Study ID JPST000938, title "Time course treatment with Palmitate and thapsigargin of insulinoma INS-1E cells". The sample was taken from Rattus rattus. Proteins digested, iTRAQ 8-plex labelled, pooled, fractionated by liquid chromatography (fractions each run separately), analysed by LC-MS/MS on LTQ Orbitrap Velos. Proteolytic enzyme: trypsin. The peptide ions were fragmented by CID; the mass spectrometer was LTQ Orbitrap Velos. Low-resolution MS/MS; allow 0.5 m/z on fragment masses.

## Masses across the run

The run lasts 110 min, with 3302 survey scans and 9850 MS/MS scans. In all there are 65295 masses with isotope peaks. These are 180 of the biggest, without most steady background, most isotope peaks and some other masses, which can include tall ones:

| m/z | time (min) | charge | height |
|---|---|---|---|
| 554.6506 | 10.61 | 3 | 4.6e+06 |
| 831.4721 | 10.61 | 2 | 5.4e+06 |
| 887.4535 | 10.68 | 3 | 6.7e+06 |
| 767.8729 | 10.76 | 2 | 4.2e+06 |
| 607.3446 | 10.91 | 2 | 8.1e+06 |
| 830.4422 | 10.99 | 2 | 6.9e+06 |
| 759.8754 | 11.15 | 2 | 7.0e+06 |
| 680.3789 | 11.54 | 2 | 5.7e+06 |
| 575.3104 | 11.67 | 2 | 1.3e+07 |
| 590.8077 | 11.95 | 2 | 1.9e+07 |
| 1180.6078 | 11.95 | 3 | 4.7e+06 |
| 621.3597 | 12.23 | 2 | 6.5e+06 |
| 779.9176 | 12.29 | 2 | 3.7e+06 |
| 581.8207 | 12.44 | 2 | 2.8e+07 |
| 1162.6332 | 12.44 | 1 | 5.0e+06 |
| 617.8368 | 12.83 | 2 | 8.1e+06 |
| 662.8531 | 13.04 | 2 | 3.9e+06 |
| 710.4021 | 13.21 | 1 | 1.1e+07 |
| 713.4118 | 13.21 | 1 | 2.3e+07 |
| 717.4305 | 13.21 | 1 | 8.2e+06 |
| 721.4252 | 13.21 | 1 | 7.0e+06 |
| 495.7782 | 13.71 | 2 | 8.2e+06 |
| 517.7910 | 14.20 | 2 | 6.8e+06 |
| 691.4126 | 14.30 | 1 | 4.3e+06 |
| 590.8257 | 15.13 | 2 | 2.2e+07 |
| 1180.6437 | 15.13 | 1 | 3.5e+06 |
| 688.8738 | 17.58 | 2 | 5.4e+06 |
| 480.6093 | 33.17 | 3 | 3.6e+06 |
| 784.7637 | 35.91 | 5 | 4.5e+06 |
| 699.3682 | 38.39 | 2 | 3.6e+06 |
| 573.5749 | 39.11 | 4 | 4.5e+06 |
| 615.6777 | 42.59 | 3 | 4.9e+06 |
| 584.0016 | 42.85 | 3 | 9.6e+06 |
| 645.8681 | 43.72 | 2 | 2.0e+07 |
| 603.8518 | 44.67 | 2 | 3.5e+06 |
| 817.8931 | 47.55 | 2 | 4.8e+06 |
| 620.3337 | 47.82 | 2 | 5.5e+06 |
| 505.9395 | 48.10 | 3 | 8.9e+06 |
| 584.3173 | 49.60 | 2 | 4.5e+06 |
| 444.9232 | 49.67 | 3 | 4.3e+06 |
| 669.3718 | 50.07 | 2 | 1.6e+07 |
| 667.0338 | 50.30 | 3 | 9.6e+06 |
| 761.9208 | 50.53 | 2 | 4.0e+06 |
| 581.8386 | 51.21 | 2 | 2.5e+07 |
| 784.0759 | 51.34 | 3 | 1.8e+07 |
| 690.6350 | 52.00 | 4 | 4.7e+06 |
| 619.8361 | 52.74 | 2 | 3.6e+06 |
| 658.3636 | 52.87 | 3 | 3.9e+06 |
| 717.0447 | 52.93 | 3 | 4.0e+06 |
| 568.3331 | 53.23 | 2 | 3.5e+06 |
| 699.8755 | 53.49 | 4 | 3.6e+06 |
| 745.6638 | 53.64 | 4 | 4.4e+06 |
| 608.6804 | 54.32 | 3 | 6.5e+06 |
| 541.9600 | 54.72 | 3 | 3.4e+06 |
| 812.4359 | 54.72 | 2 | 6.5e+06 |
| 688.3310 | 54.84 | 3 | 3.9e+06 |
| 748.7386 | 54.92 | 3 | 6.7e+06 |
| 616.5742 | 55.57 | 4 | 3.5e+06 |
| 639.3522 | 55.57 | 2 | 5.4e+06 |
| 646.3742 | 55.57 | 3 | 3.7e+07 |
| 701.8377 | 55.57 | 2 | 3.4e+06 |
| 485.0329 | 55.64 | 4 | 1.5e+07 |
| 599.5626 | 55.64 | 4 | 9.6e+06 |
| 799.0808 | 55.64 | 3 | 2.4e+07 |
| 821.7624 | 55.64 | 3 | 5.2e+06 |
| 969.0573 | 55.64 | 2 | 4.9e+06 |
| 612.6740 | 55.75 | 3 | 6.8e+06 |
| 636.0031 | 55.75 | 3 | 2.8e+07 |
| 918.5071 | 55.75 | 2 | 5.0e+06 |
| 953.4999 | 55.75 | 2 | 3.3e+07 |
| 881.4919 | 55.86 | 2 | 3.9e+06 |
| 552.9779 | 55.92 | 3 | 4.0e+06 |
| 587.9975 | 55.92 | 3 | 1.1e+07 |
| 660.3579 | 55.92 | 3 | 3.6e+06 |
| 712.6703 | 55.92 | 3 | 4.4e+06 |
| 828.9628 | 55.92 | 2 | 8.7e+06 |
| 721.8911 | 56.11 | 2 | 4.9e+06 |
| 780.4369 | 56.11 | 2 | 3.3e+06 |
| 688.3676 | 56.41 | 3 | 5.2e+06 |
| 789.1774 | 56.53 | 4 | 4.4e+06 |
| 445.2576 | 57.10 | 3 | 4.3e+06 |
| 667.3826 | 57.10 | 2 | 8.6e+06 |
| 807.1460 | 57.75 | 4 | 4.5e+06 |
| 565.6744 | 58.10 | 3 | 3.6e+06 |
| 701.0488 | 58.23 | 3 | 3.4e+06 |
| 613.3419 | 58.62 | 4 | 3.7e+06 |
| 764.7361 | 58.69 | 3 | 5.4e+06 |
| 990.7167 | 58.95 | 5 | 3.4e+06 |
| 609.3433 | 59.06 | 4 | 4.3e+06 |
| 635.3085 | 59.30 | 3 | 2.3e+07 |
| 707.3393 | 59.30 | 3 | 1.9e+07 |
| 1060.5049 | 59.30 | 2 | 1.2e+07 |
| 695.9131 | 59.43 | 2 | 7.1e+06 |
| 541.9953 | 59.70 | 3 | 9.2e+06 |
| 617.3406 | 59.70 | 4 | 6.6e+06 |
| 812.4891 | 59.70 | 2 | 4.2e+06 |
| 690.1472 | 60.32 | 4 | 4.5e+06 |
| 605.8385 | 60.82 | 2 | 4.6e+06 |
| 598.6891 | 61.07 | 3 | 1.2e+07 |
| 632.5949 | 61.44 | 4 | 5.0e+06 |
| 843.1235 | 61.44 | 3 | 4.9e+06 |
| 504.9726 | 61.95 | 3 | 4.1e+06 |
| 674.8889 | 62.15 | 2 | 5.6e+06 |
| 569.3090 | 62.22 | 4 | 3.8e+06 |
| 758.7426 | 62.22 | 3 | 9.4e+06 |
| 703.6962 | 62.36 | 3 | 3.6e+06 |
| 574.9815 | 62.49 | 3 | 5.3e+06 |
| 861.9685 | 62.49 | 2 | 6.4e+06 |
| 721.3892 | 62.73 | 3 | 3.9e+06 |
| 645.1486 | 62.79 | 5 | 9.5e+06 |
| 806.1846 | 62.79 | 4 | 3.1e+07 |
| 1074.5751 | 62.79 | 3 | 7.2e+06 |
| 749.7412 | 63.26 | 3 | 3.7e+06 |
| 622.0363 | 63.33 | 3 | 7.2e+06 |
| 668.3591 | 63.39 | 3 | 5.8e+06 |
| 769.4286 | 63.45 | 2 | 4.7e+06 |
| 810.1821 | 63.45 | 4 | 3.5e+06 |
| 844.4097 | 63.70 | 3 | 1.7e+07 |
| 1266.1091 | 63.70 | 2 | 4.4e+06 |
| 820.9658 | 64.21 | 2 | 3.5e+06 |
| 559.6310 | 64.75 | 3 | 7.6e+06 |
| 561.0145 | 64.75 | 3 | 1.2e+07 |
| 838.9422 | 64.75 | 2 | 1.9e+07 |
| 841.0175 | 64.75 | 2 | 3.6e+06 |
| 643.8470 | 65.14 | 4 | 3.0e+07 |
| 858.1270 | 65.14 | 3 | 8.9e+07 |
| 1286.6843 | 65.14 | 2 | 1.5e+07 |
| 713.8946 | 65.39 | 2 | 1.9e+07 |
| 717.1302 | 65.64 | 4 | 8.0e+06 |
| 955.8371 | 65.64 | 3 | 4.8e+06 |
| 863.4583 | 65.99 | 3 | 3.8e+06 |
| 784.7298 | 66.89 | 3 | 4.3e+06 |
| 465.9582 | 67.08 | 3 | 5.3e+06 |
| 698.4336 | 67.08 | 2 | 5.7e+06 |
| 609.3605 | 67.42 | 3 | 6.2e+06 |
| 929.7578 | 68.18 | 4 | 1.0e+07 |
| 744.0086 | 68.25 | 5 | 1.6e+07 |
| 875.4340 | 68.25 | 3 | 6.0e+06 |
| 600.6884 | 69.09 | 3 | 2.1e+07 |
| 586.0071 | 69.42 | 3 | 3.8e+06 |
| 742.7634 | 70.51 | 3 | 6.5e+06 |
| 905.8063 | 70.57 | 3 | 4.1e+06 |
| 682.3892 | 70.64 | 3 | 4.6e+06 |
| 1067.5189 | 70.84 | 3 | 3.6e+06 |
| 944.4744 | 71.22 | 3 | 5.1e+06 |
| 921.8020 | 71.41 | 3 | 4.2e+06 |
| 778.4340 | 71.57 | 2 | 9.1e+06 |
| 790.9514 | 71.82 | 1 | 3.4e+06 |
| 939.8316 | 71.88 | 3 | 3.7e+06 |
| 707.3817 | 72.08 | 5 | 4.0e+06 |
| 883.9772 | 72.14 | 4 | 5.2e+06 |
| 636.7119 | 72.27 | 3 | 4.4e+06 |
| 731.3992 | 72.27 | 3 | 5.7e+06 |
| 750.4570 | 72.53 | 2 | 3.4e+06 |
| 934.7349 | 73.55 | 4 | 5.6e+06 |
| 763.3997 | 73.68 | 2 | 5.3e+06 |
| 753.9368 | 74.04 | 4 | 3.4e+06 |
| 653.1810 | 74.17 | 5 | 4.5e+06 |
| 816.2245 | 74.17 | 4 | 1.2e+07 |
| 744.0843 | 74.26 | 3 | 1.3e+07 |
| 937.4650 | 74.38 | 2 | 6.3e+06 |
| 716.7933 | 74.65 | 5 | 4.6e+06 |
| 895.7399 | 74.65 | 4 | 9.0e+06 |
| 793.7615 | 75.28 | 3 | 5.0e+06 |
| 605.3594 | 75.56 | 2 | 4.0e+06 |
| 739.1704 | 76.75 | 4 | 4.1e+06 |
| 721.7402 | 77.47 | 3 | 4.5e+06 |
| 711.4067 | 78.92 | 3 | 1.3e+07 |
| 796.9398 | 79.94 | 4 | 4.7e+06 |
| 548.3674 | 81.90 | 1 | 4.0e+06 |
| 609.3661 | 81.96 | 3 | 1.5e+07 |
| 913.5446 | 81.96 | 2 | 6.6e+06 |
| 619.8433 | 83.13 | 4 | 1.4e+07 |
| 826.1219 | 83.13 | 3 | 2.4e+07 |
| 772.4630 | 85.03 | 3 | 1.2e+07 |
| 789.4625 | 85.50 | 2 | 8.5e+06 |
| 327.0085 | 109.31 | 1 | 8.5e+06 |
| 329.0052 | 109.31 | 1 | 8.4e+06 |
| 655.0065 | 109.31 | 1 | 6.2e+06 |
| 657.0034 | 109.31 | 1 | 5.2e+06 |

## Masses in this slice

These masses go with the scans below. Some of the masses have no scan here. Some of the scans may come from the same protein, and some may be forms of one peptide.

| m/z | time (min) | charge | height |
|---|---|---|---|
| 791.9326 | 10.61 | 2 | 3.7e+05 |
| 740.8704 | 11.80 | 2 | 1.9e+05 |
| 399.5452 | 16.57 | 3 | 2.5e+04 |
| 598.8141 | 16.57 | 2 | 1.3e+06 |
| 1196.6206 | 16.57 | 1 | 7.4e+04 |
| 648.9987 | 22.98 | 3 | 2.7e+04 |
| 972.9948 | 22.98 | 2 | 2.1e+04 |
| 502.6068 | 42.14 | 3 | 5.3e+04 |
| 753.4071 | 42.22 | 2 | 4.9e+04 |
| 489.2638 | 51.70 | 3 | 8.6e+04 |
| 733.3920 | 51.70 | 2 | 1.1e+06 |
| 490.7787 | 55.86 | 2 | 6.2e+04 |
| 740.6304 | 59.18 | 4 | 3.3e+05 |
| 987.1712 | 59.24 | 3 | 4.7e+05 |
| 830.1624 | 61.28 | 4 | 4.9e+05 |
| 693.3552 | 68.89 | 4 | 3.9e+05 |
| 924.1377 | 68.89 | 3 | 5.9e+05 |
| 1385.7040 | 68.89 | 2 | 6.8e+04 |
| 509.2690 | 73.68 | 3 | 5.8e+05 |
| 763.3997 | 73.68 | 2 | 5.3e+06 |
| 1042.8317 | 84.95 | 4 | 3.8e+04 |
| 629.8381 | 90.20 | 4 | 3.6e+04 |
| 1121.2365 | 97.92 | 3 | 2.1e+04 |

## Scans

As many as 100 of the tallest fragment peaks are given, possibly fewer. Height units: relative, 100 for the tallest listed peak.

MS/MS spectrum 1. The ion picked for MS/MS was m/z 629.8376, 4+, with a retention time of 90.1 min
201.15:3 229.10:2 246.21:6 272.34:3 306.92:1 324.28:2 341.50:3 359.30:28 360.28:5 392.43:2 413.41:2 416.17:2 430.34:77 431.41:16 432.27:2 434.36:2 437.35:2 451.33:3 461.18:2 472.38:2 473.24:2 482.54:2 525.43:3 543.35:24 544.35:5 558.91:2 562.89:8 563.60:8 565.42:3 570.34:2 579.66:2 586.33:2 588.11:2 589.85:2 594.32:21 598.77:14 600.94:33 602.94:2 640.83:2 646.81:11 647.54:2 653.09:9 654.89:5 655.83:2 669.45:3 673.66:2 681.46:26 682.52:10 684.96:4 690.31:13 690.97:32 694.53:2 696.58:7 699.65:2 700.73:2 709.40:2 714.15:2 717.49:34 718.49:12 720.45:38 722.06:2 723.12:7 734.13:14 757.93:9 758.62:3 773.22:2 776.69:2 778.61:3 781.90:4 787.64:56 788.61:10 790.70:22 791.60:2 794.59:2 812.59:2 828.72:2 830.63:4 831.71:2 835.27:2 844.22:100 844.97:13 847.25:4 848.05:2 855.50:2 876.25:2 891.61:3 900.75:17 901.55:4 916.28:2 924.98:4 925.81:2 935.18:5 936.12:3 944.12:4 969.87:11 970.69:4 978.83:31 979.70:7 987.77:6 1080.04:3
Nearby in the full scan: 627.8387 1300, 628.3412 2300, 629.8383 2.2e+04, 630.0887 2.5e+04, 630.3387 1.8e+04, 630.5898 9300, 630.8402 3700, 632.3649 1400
What it could be:
1) (+304.21)-EC(+57.02)EQILH(+15.99)DVELLSSLALAR	70%
Labelled peaks:
y2	246.21
y3	359.30
y3 13C	360.28
y4	430.34
y4 13C	431.41
y9²⁺	472.38
y5-H2O	525.43
y5	543.35
y5 13C	544.35
b2	594.32
y16³⁺	598.77
y7	717.49
y7 13C	718.49
y13²⁺	720.45
b10²⁺	787.64
y8	830.63
y8 13C	831.71
b11²⁺	844.22
b12²⁺	900.75
b13²⁺	944.12
b14-H2O²⁺	978.83

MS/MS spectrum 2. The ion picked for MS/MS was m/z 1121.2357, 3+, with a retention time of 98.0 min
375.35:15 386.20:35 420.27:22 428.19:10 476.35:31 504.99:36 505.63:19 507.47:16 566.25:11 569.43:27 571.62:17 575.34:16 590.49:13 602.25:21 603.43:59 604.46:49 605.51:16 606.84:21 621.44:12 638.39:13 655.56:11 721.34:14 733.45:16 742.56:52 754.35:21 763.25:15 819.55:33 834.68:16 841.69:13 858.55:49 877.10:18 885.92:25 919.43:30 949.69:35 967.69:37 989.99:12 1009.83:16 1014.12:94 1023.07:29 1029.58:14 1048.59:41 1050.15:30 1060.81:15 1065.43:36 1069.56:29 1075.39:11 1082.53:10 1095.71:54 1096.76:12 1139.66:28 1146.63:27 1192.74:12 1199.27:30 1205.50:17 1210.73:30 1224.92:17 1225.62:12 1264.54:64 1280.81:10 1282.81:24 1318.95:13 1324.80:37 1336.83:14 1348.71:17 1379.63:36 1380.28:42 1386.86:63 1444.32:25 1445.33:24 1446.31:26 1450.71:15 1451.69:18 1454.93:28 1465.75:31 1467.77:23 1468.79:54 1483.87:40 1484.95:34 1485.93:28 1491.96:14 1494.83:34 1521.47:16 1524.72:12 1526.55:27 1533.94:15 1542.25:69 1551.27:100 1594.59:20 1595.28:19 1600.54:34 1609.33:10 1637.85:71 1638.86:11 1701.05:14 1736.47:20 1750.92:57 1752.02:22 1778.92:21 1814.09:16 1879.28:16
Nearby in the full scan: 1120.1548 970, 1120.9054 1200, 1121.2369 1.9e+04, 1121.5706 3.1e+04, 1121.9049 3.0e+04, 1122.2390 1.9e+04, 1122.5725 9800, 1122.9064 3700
What it could be:
1) (+304.21)-SSQNW(+31.99)SLAADAGLLQFLQEFSQQTISR	85%
Labelled peaks:
y3	375.35
y4	476.35
y5	604.46
y5 13C	605.51
b4	721.34
y12²⁺	742.56
y7	819.55
y15²⁺	919.43
y9	1095.71
y9 13C	1096.76
b7	1139.66
b8-H2O	1192.74
b8	1210.73
y11	1336.83
b22²⁺	1379.63
b11	1467.77
y12	1483.87
y12 13C	1484.95
b12	1524.72
b25²⁺	1551.27
b26²⁺	1594.59
b13	1637.85
b13 13C	1638.86
b14	1750.92
b14 13C	1752.02

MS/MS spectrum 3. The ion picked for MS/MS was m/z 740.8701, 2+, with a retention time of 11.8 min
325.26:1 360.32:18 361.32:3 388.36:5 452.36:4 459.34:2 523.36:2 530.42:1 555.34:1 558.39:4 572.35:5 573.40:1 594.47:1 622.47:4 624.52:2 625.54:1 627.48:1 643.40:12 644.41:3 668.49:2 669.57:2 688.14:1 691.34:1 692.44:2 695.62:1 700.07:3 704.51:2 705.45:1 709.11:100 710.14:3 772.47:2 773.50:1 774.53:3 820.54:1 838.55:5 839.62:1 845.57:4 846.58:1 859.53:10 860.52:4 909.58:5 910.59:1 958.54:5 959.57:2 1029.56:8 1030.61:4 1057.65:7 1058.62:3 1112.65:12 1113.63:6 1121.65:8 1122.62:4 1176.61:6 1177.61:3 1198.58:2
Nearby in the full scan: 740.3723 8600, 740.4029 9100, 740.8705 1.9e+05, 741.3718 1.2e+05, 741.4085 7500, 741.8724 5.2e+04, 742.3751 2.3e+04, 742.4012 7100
What it could be:
1) (+304.21)-M(+15.99)AVSEAPDGQR	99%
Labelled peaks:
y3	360.32
y3 13C	361.32
b1	452.36
b2	523.36
y5	572.35
y5 13C	573.40
b3	622.47
y6	643.40
y6 13C	644.41
b4-NH3	692.44
b5-H2O	820.54
b5	838.55
b5 13C	839.62
y8	859.53
y8 13C	860.52
b6	909.58
b6 13C	910.59
y9	958.54
y9 13C	959.57
y10	1029.56
y10 13C	1030.61
b8	1121.65
b8 13C	1122.62

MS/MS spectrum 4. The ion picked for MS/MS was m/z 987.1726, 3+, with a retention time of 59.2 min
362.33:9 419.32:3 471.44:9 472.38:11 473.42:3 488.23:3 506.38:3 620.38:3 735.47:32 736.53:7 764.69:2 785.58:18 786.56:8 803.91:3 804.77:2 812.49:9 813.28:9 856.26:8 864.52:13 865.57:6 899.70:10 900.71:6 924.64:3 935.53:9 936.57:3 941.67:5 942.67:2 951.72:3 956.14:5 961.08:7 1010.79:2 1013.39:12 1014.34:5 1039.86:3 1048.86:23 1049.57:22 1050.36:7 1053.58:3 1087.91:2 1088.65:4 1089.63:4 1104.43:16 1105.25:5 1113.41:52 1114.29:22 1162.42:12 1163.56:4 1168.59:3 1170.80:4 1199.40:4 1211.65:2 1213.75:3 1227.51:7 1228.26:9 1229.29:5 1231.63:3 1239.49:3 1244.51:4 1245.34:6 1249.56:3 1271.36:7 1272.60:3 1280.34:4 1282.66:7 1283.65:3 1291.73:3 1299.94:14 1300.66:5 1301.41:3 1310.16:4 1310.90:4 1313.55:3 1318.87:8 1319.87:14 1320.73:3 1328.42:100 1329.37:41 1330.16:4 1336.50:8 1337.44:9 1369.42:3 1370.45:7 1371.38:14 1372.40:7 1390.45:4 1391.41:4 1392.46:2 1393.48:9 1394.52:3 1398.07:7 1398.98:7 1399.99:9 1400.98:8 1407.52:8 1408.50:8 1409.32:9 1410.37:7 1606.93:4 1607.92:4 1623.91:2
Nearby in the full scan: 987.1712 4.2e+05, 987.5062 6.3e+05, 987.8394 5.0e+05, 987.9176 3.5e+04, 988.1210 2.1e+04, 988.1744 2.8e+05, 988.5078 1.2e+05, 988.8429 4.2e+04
What it could be:
1) (+304.21)-GGSGGDEAGGISSPGGIASAERPSEALLR	99%
Labelled peaks:
b1	362.33
b2	419.32
y8²⁺	471.44
y4	472.38
y4 13C	473.42
b3	506.38
b5	620.38
b6 or y14²⁺	735.47
y7	785.58
y7 13C	786.56
y16²⁺	812.49
y17²⁺	856.26
b7	864.52
b7 13C	865.57
y18²⁺	899.70
y8-NH3	924.64
b8	935.53
y8	941.67
y8 13C	942.67
y19²⁺	956.14
y21²⁺	1013.39
y22²⁺	1048.86
b10	1049.57
y23²⁺	1113.41
y24²⁺	1170.80
b12-H2O	1231.63
b26²⁺	1280.34
y28²⁺	1299.94
b28²⁺	1393.48
y16	1623.91

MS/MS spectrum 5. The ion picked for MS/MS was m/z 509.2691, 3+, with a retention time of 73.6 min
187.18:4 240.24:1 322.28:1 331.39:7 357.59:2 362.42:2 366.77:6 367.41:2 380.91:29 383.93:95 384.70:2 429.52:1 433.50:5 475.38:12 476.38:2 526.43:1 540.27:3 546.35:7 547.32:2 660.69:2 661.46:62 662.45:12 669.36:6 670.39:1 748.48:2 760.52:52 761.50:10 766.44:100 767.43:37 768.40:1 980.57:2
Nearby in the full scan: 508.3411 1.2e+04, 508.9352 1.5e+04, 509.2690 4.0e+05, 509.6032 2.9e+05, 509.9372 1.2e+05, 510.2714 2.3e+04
What it could be:
1) (+304.21)-GIADVPEW(+31.99)FR	90%
Labelled peaks:
y2	322.28
b4²⁺	331.39
b1	362.42
b5²⁺	380.91
y5²⁺	383.93
y6²⁺	433.50
b2	475.38
b2 13C	476.38
y3	540.27
b3	546.35
b3 13C	547.32
b4	661.46
b4 13C	662.45
y4	669.36
y4 13C	670.39
b5	760.52
b5 13C	761.50
y5	766.44
y5 13C	767.43
y7	980.57

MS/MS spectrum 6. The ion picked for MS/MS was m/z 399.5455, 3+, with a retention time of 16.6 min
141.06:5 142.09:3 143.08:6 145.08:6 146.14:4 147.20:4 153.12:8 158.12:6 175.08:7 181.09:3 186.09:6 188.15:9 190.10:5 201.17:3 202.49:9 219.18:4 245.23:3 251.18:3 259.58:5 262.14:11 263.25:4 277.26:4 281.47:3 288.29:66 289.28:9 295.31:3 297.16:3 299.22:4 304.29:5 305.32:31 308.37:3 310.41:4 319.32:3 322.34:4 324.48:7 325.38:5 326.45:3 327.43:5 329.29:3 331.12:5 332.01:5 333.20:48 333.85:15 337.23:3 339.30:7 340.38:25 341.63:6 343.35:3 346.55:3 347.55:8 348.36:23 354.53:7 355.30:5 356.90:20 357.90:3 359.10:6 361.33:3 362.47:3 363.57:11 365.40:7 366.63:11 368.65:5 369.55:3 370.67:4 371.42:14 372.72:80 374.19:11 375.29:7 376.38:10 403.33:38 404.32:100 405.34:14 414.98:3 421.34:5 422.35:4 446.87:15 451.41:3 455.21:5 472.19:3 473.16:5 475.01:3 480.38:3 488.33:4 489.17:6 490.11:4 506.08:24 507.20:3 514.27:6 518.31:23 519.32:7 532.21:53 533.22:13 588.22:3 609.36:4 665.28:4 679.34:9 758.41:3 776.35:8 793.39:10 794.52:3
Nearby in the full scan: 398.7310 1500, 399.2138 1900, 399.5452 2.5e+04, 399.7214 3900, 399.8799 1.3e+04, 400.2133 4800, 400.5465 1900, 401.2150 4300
What it could be:
1) (+304.21)-VNM(+15.99)EDLR	99%
Labelled peaks:
y1	175.08
y2	288.29
b3²⁺	333.20
y5²⁺	340.38
a1	376.38
y3	403.33
b1	404.32
b1 13C	405.34
b2	518.31
b2 13C	519.32
y4	532.21
y4 13C	533.22
y5	679.34
b4-H2O or y6-NH3	776.35
y6	793.39

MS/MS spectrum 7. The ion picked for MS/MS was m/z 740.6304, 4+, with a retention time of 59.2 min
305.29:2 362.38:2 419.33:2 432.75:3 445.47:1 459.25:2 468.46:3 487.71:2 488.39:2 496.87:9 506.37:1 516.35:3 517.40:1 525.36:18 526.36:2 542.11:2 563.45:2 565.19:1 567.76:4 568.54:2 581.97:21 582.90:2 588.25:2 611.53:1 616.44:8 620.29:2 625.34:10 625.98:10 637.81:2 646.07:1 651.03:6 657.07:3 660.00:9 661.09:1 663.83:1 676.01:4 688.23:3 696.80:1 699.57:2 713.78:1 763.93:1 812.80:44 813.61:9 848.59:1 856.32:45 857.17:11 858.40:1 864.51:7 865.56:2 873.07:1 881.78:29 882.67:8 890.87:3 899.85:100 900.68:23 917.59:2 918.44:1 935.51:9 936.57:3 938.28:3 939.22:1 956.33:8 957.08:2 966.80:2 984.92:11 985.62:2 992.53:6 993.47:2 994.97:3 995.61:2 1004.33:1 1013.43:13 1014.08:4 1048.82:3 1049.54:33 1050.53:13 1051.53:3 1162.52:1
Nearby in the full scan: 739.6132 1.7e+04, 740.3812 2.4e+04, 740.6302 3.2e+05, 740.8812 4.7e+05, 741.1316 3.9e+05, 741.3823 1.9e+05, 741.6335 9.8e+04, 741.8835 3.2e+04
The same neutral mass as scan 4, in a different charge state and at about the same time. Shared peaks include scan 4's b8, b10, y16²⁺, y17²⁺, y18²⁺, y19²⁺, y21²⁺ and y22²⁺.
What it could be:
1) (+304.21)-GGSGGDEAGGISSPGGIASAERPSEALLR	99%
Labelled peaks:
b3-H2O	488.39
b9²⁺	496.87
b10²⁺	525.36
b4	563.45
b11²⁺	581.97
b12²⁺	625.34
y16²⁺	812.80
y17²⁺	856.32
b7	864.51
b7 13C	865.56
y18²⁺	899.85
b8	935.51
y19²⁺	956.33
y20²⁺	984.92
b9	992.53
b9 13C	993.47
y21²⁺	1013.43
y22²⁺	1048.82
b10	1049.54
b10 13C	1050.53

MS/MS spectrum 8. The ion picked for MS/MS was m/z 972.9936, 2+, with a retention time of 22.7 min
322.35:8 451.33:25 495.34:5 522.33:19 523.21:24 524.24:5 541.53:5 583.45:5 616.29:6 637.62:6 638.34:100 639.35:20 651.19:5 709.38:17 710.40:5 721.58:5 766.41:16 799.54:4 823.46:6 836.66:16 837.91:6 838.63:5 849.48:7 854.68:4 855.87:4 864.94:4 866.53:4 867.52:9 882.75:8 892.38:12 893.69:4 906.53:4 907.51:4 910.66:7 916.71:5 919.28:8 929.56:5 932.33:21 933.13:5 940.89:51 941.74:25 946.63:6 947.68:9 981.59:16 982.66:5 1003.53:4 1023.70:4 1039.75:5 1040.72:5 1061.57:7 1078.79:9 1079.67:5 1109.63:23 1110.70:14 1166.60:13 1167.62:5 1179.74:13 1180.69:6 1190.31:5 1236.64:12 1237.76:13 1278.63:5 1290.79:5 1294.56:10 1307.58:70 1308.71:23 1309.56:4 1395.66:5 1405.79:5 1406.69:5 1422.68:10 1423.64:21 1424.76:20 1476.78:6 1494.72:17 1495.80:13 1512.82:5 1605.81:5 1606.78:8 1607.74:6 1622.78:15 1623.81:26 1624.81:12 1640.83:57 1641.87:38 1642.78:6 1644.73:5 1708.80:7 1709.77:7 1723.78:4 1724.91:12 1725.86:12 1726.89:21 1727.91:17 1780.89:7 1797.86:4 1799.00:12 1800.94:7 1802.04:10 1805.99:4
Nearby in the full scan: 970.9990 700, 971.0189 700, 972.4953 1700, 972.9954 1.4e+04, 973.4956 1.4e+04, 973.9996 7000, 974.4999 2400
What it could be:
1) (+304.21)-W(+31.99)DAGTNQGQEAK(+304.21)	90%
Labelled peaks:
y1	451.33
a1	495.34
y2	522.33
b1	523.21
b1 13C	524.24
b2	638.34
b2 13C	639.35
b3	709.38
b3 13C	710.40
b4	766.41
y5	836.66
b5-H2O	849.48
b5	867.52
y6-H2O	946.63
b6	981.59
b6 13C	982.66
y7-NH3	1061.57
y7	1078.79
y7 13C	1079.67
b7	1109.63
b7 13C	1110.70
b8	1166.60
b8 13C	1167.62
y8	1179.74
y8 13C	1180.69
y9	1236.64
b9	1294.56
y10	1307.58
y10 13C	1308.71
a10	1395.66
b10-NH3	1406.69
y11	1422.68
b10	1423.64
b10 13C	1424.76
b11-H2O	1476.78
b11	1494.72
b11 13C	1495.80

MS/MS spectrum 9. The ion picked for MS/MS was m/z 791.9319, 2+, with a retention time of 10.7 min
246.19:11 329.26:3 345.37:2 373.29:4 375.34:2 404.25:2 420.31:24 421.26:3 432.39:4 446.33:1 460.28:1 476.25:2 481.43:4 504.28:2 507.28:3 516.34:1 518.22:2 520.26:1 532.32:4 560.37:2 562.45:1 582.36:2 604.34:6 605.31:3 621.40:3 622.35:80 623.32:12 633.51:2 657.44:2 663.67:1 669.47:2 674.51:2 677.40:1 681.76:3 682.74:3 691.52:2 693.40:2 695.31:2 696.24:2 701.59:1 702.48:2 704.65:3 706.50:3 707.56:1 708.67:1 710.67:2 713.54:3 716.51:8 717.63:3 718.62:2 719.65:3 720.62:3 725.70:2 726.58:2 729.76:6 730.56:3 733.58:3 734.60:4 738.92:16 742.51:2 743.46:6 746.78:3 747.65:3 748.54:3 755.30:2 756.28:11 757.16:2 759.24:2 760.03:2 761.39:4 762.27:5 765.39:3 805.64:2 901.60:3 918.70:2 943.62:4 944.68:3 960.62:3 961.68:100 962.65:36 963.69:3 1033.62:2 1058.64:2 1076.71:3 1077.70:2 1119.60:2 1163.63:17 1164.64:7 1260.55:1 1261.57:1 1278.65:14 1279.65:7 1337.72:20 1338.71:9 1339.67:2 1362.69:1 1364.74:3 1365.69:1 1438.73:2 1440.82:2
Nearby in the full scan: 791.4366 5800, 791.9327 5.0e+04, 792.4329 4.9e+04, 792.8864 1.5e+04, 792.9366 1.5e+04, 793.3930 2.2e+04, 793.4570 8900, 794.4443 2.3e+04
What it could be:
1) (+304.21)-DSDPAK(+304.21)DAR	80%
Labelled peaks:
y2	246.19
b1	420.31
b1 13C	421.26
y6²⁺	481.43
b2	507.28
y8²⁺	582.36
b3-H2O	604.34
b3	622.35
b3 13C	623.32
y6-H2O	943.62
y6	961.68
y6 13C	962.65
y7	1076.71
y7 13C	1077.70
y8	1163.63
y8 13C	1164.64
b7	1337.72
b7 13C	1338.71

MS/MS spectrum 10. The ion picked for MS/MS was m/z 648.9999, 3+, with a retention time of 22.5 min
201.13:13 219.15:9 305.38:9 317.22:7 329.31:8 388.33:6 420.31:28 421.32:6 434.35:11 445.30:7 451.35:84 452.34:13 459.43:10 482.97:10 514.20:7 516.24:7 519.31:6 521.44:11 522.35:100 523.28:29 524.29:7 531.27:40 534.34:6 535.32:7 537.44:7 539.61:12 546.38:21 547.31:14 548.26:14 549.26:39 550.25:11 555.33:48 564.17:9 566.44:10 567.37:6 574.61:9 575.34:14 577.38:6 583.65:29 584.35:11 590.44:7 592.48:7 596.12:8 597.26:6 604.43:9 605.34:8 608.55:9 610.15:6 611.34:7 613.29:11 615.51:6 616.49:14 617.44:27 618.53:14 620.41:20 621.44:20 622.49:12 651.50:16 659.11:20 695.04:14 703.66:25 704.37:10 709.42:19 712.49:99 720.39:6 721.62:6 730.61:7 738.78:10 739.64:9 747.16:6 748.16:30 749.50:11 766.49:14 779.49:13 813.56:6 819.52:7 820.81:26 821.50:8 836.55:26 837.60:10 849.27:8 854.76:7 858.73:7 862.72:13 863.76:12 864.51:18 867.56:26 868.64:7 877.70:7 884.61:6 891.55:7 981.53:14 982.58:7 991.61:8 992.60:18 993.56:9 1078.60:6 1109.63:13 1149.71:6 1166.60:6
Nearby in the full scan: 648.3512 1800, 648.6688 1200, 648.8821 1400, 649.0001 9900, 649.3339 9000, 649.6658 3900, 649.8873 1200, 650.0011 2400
The same neutral mass as scan 8, at another charge and at about the same time. Shared peaks include that scan's b5, b6, b7, b8, y1, y2, y5 and y7.
What it could be:
1) (+304.21)-W(+31.99)DAGTNQGQEAK(+304.21)	90%
Labelled peaks:
y1-NH3 or b5²⁺	434.35
y1	451.35
y1 13C	452.34
y6²⁺	482.97
y2	522.35
b7-H2O²⁺	546.38
b7²⁺	555.33
y8²⁺	590.44
y3	651.50
b3	709.42
b11²⁺	748.16
b4	766.49
y4	779.49
y5-NH3	819.52
y5	836.55
y5 13C	837.60
b5	867.56
b5 13C	868.64
b6	981.53
b6 13C	982.58
y7	1078.60
b7	1109.63
b8	1166.60

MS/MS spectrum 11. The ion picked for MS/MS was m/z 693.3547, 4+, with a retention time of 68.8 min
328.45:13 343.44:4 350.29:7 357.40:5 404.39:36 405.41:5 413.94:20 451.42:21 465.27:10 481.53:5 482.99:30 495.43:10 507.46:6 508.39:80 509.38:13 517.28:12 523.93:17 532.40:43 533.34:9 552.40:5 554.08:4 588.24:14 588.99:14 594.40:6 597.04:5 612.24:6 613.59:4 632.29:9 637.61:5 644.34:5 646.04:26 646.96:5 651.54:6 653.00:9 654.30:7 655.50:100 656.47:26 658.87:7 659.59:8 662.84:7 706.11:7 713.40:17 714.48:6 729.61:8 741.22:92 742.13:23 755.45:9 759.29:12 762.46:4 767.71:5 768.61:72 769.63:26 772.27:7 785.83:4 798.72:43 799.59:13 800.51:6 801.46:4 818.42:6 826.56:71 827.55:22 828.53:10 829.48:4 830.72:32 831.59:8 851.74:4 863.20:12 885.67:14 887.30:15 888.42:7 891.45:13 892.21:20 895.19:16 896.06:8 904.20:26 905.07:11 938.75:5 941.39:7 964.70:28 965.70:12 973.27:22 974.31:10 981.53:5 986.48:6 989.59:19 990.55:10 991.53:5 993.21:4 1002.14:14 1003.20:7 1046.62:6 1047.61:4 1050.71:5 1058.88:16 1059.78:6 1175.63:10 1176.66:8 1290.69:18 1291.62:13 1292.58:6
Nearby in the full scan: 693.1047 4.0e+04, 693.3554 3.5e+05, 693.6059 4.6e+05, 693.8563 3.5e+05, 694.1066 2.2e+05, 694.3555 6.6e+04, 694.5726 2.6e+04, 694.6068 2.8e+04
What it could be:
1) (+304.21)-VQFM(+15.99)YGEDPSNAM(+15.99)PVIFGK(+304.21)	99%
Labelled peaks:
y3²⁺	328.45
b1	404.39
b1 13C	405.41
y1	451.42
y6²⁺	482.99
y2	508.39
y2 13C	509.38
b2	532.40
b2 13C	533.34
a3	651.54
y3	655.50
y3 13C	656.47
y11²⁺	741.22
y4	768.61
y4 13C	769.63
y12²⁺	798.72
b4	826.56
b4 13C	827.55
b12²⁺	830.72
y13²⁺	863.20
y14²⁺	891.45
b13-H2O²⁺	895.19
b13²⁺	904.20
y6	964.70
y6 13C	965.70
y15²⁺	973.27
b5	989.59
b5 13C	990.55
b15²⁺	1002.14
b16²⁺	1058.88
b7	1175.63
b7 13C	1176.66
b8	1290.69
b8 13C	1291.62

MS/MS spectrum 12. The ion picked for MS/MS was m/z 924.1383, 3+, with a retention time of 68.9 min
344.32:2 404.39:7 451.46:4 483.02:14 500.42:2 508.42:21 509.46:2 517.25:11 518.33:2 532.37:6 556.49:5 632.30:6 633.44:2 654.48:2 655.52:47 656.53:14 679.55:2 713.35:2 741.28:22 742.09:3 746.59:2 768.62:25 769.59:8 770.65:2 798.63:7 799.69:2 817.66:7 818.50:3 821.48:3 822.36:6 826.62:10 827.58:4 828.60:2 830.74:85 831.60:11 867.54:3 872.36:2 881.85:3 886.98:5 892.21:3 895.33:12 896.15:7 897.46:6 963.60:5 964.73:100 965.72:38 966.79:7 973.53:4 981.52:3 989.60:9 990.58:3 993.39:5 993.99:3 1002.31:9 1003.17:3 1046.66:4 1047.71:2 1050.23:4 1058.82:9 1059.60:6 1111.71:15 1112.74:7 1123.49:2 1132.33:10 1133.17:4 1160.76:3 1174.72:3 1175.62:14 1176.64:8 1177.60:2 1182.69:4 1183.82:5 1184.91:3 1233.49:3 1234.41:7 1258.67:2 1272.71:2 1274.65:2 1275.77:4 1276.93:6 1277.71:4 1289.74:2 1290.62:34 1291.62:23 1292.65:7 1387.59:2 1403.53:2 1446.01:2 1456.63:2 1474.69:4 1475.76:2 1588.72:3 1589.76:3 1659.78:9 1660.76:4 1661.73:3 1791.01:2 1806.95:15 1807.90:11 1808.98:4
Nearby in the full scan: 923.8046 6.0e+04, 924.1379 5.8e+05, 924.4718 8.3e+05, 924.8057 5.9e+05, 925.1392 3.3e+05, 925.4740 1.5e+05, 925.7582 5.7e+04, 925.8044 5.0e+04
Same neutral mass as scan 11, in a different charge state and at about the same time. Recurring here: scan 11's b16²⁺, y1, y2, y3, y4, y6, y6²⁺ and y11²⁺.
What it could be:
1) (+304.21)-VQFM(+15.99)YGEDPSNAM(+15.99)PVIFGK(+304.21)	99%
Labelled peaks:
b1	404.39
y1	451.46
y6²⁺	483.02
y2	508.42
y2 13C	509.46
b2	532.37
y7²⁺	556.49
y3	655.52
y3 13C	656.53
b3	679.55
y11²⁺	741.28
y4	768.62
y4 13C	769.59
b12-H2O²⁺	821.48
b4	826.62
b4 13C	827.58
b12²⁺	830.74
y6	964.73
y6 13C	965.72
b5	989.60
b5 13C	990.58
b15²⁺	1002.31
b16²⁺	1058.82
y7	1111.71
y7 13C	1112.74
b17²⁺	1132.33
b18²⁺	1160.76
b7	1175.62
b7 13C	1176.64
y8	1182.69
b8	1290.62
b8 13C	1291.62
b10	1474.69
b10 13C	1475.76
b11	1588.72
b11 13C	1589.76
b12	1659.78
b12 13C	1660.76
b13	1806.95
b13 13C	1807.90

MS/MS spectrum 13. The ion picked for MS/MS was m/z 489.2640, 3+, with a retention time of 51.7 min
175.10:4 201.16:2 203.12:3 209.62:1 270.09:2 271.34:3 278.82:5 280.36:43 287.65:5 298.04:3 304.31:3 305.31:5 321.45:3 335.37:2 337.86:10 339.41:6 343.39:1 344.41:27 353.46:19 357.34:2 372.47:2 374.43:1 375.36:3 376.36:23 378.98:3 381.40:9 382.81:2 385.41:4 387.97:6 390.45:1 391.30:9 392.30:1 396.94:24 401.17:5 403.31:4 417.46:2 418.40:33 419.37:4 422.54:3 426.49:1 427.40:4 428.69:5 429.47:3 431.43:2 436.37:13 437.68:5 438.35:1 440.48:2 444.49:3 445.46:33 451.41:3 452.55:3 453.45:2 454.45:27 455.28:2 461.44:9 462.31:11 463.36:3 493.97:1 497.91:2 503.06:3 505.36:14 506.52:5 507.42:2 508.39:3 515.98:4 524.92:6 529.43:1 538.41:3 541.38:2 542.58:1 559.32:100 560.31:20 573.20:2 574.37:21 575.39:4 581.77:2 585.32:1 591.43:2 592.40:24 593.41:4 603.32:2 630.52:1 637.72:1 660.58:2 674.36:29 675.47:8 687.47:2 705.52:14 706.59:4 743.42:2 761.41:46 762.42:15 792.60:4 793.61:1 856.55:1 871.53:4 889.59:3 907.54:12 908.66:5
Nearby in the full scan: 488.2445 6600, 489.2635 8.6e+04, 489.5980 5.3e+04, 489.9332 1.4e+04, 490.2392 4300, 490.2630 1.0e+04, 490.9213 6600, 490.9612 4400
What it could be:
1) (+304.21)-LSSLSDPASER	99%
Labelled peaks:
y1	175.10
y5²⁺	280.36
y2	304.31
y6²⁺	337.86
b4²⁺	353.46
y7²⁺	381.40
y3	391.30
y3 13C	392.30
b5²⁺	396.94
b1	418.40
b1 13C	419.37
b6-H2O²⁺	445.46
b6²⁺	454.45
y4	462.31
y4 13C	463.36
b2	505.36
b2 13C	506.52
y10²⁺	524.92
y5	559.32
y5 13C	560.31
b3-H2O	574.37
b3-H2O 13C	575.39
b3	592.40
b3 13C	593.41
y6	674.36
y6 13C	675.47
b4	705.52
b4 13C	706.59
y7	761.41
y7 13C	762.42
b5	792.60
b5 13C	793.61
b6-H2O	889.59
b6	907.54
b6 13C	908.66

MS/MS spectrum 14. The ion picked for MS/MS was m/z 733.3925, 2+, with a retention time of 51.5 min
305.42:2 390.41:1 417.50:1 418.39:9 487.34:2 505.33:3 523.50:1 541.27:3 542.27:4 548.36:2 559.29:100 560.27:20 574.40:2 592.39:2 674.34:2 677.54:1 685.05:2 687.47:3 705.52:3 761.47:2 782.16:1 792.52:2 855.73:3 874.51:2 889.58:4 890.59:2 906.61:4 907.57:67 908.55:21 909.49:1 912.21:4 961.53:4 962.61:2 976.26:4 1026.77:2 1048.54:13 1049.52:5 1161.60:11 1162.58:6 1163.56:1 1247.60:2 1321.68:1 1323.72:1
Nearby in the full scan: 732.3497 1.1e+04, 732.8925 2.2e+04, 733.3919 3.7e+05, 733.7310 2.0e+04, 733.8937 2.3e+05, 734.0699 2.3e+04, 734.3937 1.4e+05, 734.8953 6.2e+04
The same neutral mass as scan 13, in a different charge state and at about the same time. Shared peaks include scan 13's b1, b2, b3, b4, b5, b6, y5 and y7.
What it could be:
1) (+304.21)-LSSLSDPASER	99%
Labelled peaks:
a1	390.41
b1	418.39
b2-H2O	487.34
b2	505.33
y5-H2O	541.27
y5-NH3	542.27
y5	559.29
y5 13C	560.27
b3-H2O	574.40
b3	592.39
b4-H2O	687.47
b4	705.52
y7	761.47
b5	792.52
b6-H2O	889.58
b6-H2O 13C	890.59
b6	907.57
b6 13C	908.55
y9	961.53
y9 13C	962.61
y10	1048.54
y10 13C	1049.52

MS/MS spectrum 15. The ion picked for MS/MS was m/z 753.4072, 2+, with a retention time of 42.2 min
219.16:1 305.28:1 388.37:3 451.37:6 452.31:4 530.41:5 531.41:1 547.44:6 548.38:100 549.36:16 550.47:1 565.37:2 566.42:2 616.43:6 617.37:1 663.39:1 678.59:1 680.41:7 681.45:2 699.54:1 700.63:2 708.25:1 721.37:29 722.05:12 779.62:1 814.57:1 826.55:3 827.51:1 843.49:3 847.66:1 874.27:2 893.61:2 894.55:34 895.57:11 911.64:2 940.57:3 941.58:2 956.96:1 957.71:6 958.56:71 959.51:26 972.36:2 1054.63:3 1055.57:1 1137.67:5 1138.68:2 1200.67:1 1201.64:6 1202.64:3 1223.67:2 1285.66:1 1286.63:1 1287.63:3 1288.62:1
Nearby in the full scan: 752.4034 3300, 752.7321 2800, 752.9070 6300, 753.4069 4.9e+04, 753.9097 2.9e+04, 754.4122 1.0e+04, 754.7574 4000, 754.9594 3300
What it could be:
1) (+304.21)-M(+15.99)LDYDPK(+304.21)	99%
Labelled peaks:
y1	451.37
b1	452.31
y2-H2O	530.41
b2-H2O	547.44
y2	548.38
y2 13C	549.36
b3	680.41
b3 13C	681.45
y4	826.55
y4 13C	827.51
b4	843.49
b5-H2O	940.57
b5	958.56
b5 13C	959.51
y6	1054.63

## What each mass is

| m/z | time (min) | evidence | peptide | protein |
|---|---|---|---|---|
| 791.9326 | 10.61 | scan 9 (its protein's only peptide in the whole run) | (+304.21)-DSDPAK(+304.21)DAR (uncertain) | Trmt5, if the peptide is right (rests on one peptide) |
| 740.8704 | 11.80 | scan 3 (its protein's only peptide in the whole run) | (+304.21)-M(+15.99)AVSEAPDGQR | Osbpl7 (rests on one peptide) |
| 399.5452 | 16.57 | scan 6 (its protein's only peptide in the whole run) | (+304.21)-VNM(+15.99)EDLR | Septin8 (or a close relative) (rests on one peptide) |
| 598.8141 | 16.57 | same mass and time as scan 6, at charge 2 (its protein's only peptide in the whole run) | (+304.21)-VNM(+15.99)EDLR | Septin8 (or a close relative) (rests on one peptide) |
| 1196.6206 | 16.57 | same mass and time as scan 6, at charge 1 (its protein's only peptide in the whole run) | (+304.21)-VNM(+15.99)EDLR | Septin8 (or a close relative) (rests on one peptide) |
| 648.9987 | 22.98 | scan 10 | (+304.21)-W(+31.99)DAGTNQGQEAK(+304.21) | Washc2 |
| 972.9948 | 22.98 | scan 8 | (+304.21)-W(+31.99)DAGTNQGQEAK(+304.21) | Washc2 |
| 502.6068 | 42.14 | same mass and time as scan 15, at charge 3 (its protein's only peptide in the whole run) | (+304.21)-M(+15.99)LDYDPK(+304.21) | Dyrk1a (rests on one peptide) |
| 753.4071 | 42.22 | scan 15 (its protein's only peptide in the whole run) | (+304.21)-M(+15.99)LDYDPK(+304.21) | Dyrk1a (rests on one peptide) |
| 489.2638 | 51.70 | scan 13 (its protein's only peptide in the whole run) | (+304.21)-LSSLSDPASER | Sorbs1 (rests on one peptide) |
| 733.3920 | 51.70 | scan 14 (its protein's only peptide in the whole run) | (+304.21)-LSSLSDPASER | Sorbs1 (rests on one peptide) |
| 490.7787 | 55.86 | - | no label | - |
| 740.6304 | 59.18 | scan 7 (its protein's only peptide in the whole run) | (+304.21)-GGSGGDEAGGISSPGGIASAERPSEALLR | Akap17a (rests on one peptide) |
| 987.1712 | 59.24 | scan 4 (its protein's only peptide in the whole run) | (+304.21)-GGSGGDEAGGISSPGGIASAERPSEALLR | Akap17a (rests on one peptide) |
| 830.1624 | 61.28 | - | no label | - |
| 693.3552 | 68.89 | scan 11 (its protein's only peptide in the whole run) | (+304.21)-VQFM(+15.99)YGEDPSNAM(+15.99)PVIFGK(+304.21) | Dock7 (rests on one peptide) |
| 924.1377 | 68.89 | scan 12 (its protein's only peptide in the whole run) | (+304.21)-VQFM(+15.99)YGEDPSNAM(+15.99)PVIFGK(+304.21) | Dock7 (rests on one peptide) |
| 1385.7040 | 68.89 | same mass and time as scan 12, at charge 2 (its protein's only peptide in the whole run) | (+304.21)-VQFM(+15.99)YGEDPSNAM(+15.99)PVIFGK(+304.21) | Dock7 (rests on one peptide) |
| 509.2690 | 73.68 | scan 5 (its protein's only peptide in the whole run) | (+304.21)-GIADVPEW(+31.99)FR | Aacs (rests on one peptide) |
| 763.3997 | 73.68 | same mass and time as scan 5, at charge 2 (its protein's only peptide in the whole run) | (+304.21)-GIADVPEW(+31.99)FR | Aacs (rests on one peptide) |
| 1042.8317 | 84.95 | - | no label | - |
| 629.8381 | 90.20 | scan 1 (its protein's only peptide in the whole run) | (+304.21)-EC(+57.02)EQILH(+15.99)DVELLSSLALAR (uncertain) | Man2c1, if the peptide is right (rests on one peptide) |
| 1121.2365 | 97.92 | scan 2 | (+304.21)-SSQNW(+31.99)SLAADAGLLQFLQEFSQQTISR | Washc2 |

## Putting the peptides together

- Scans 2, 8 and 10: 2 peptides of WASH complex subunit 2 (Washc2, Q80X08, Rattus norvegicus). These scans cover residues 30-56 and 637-648 of its 1328 residues.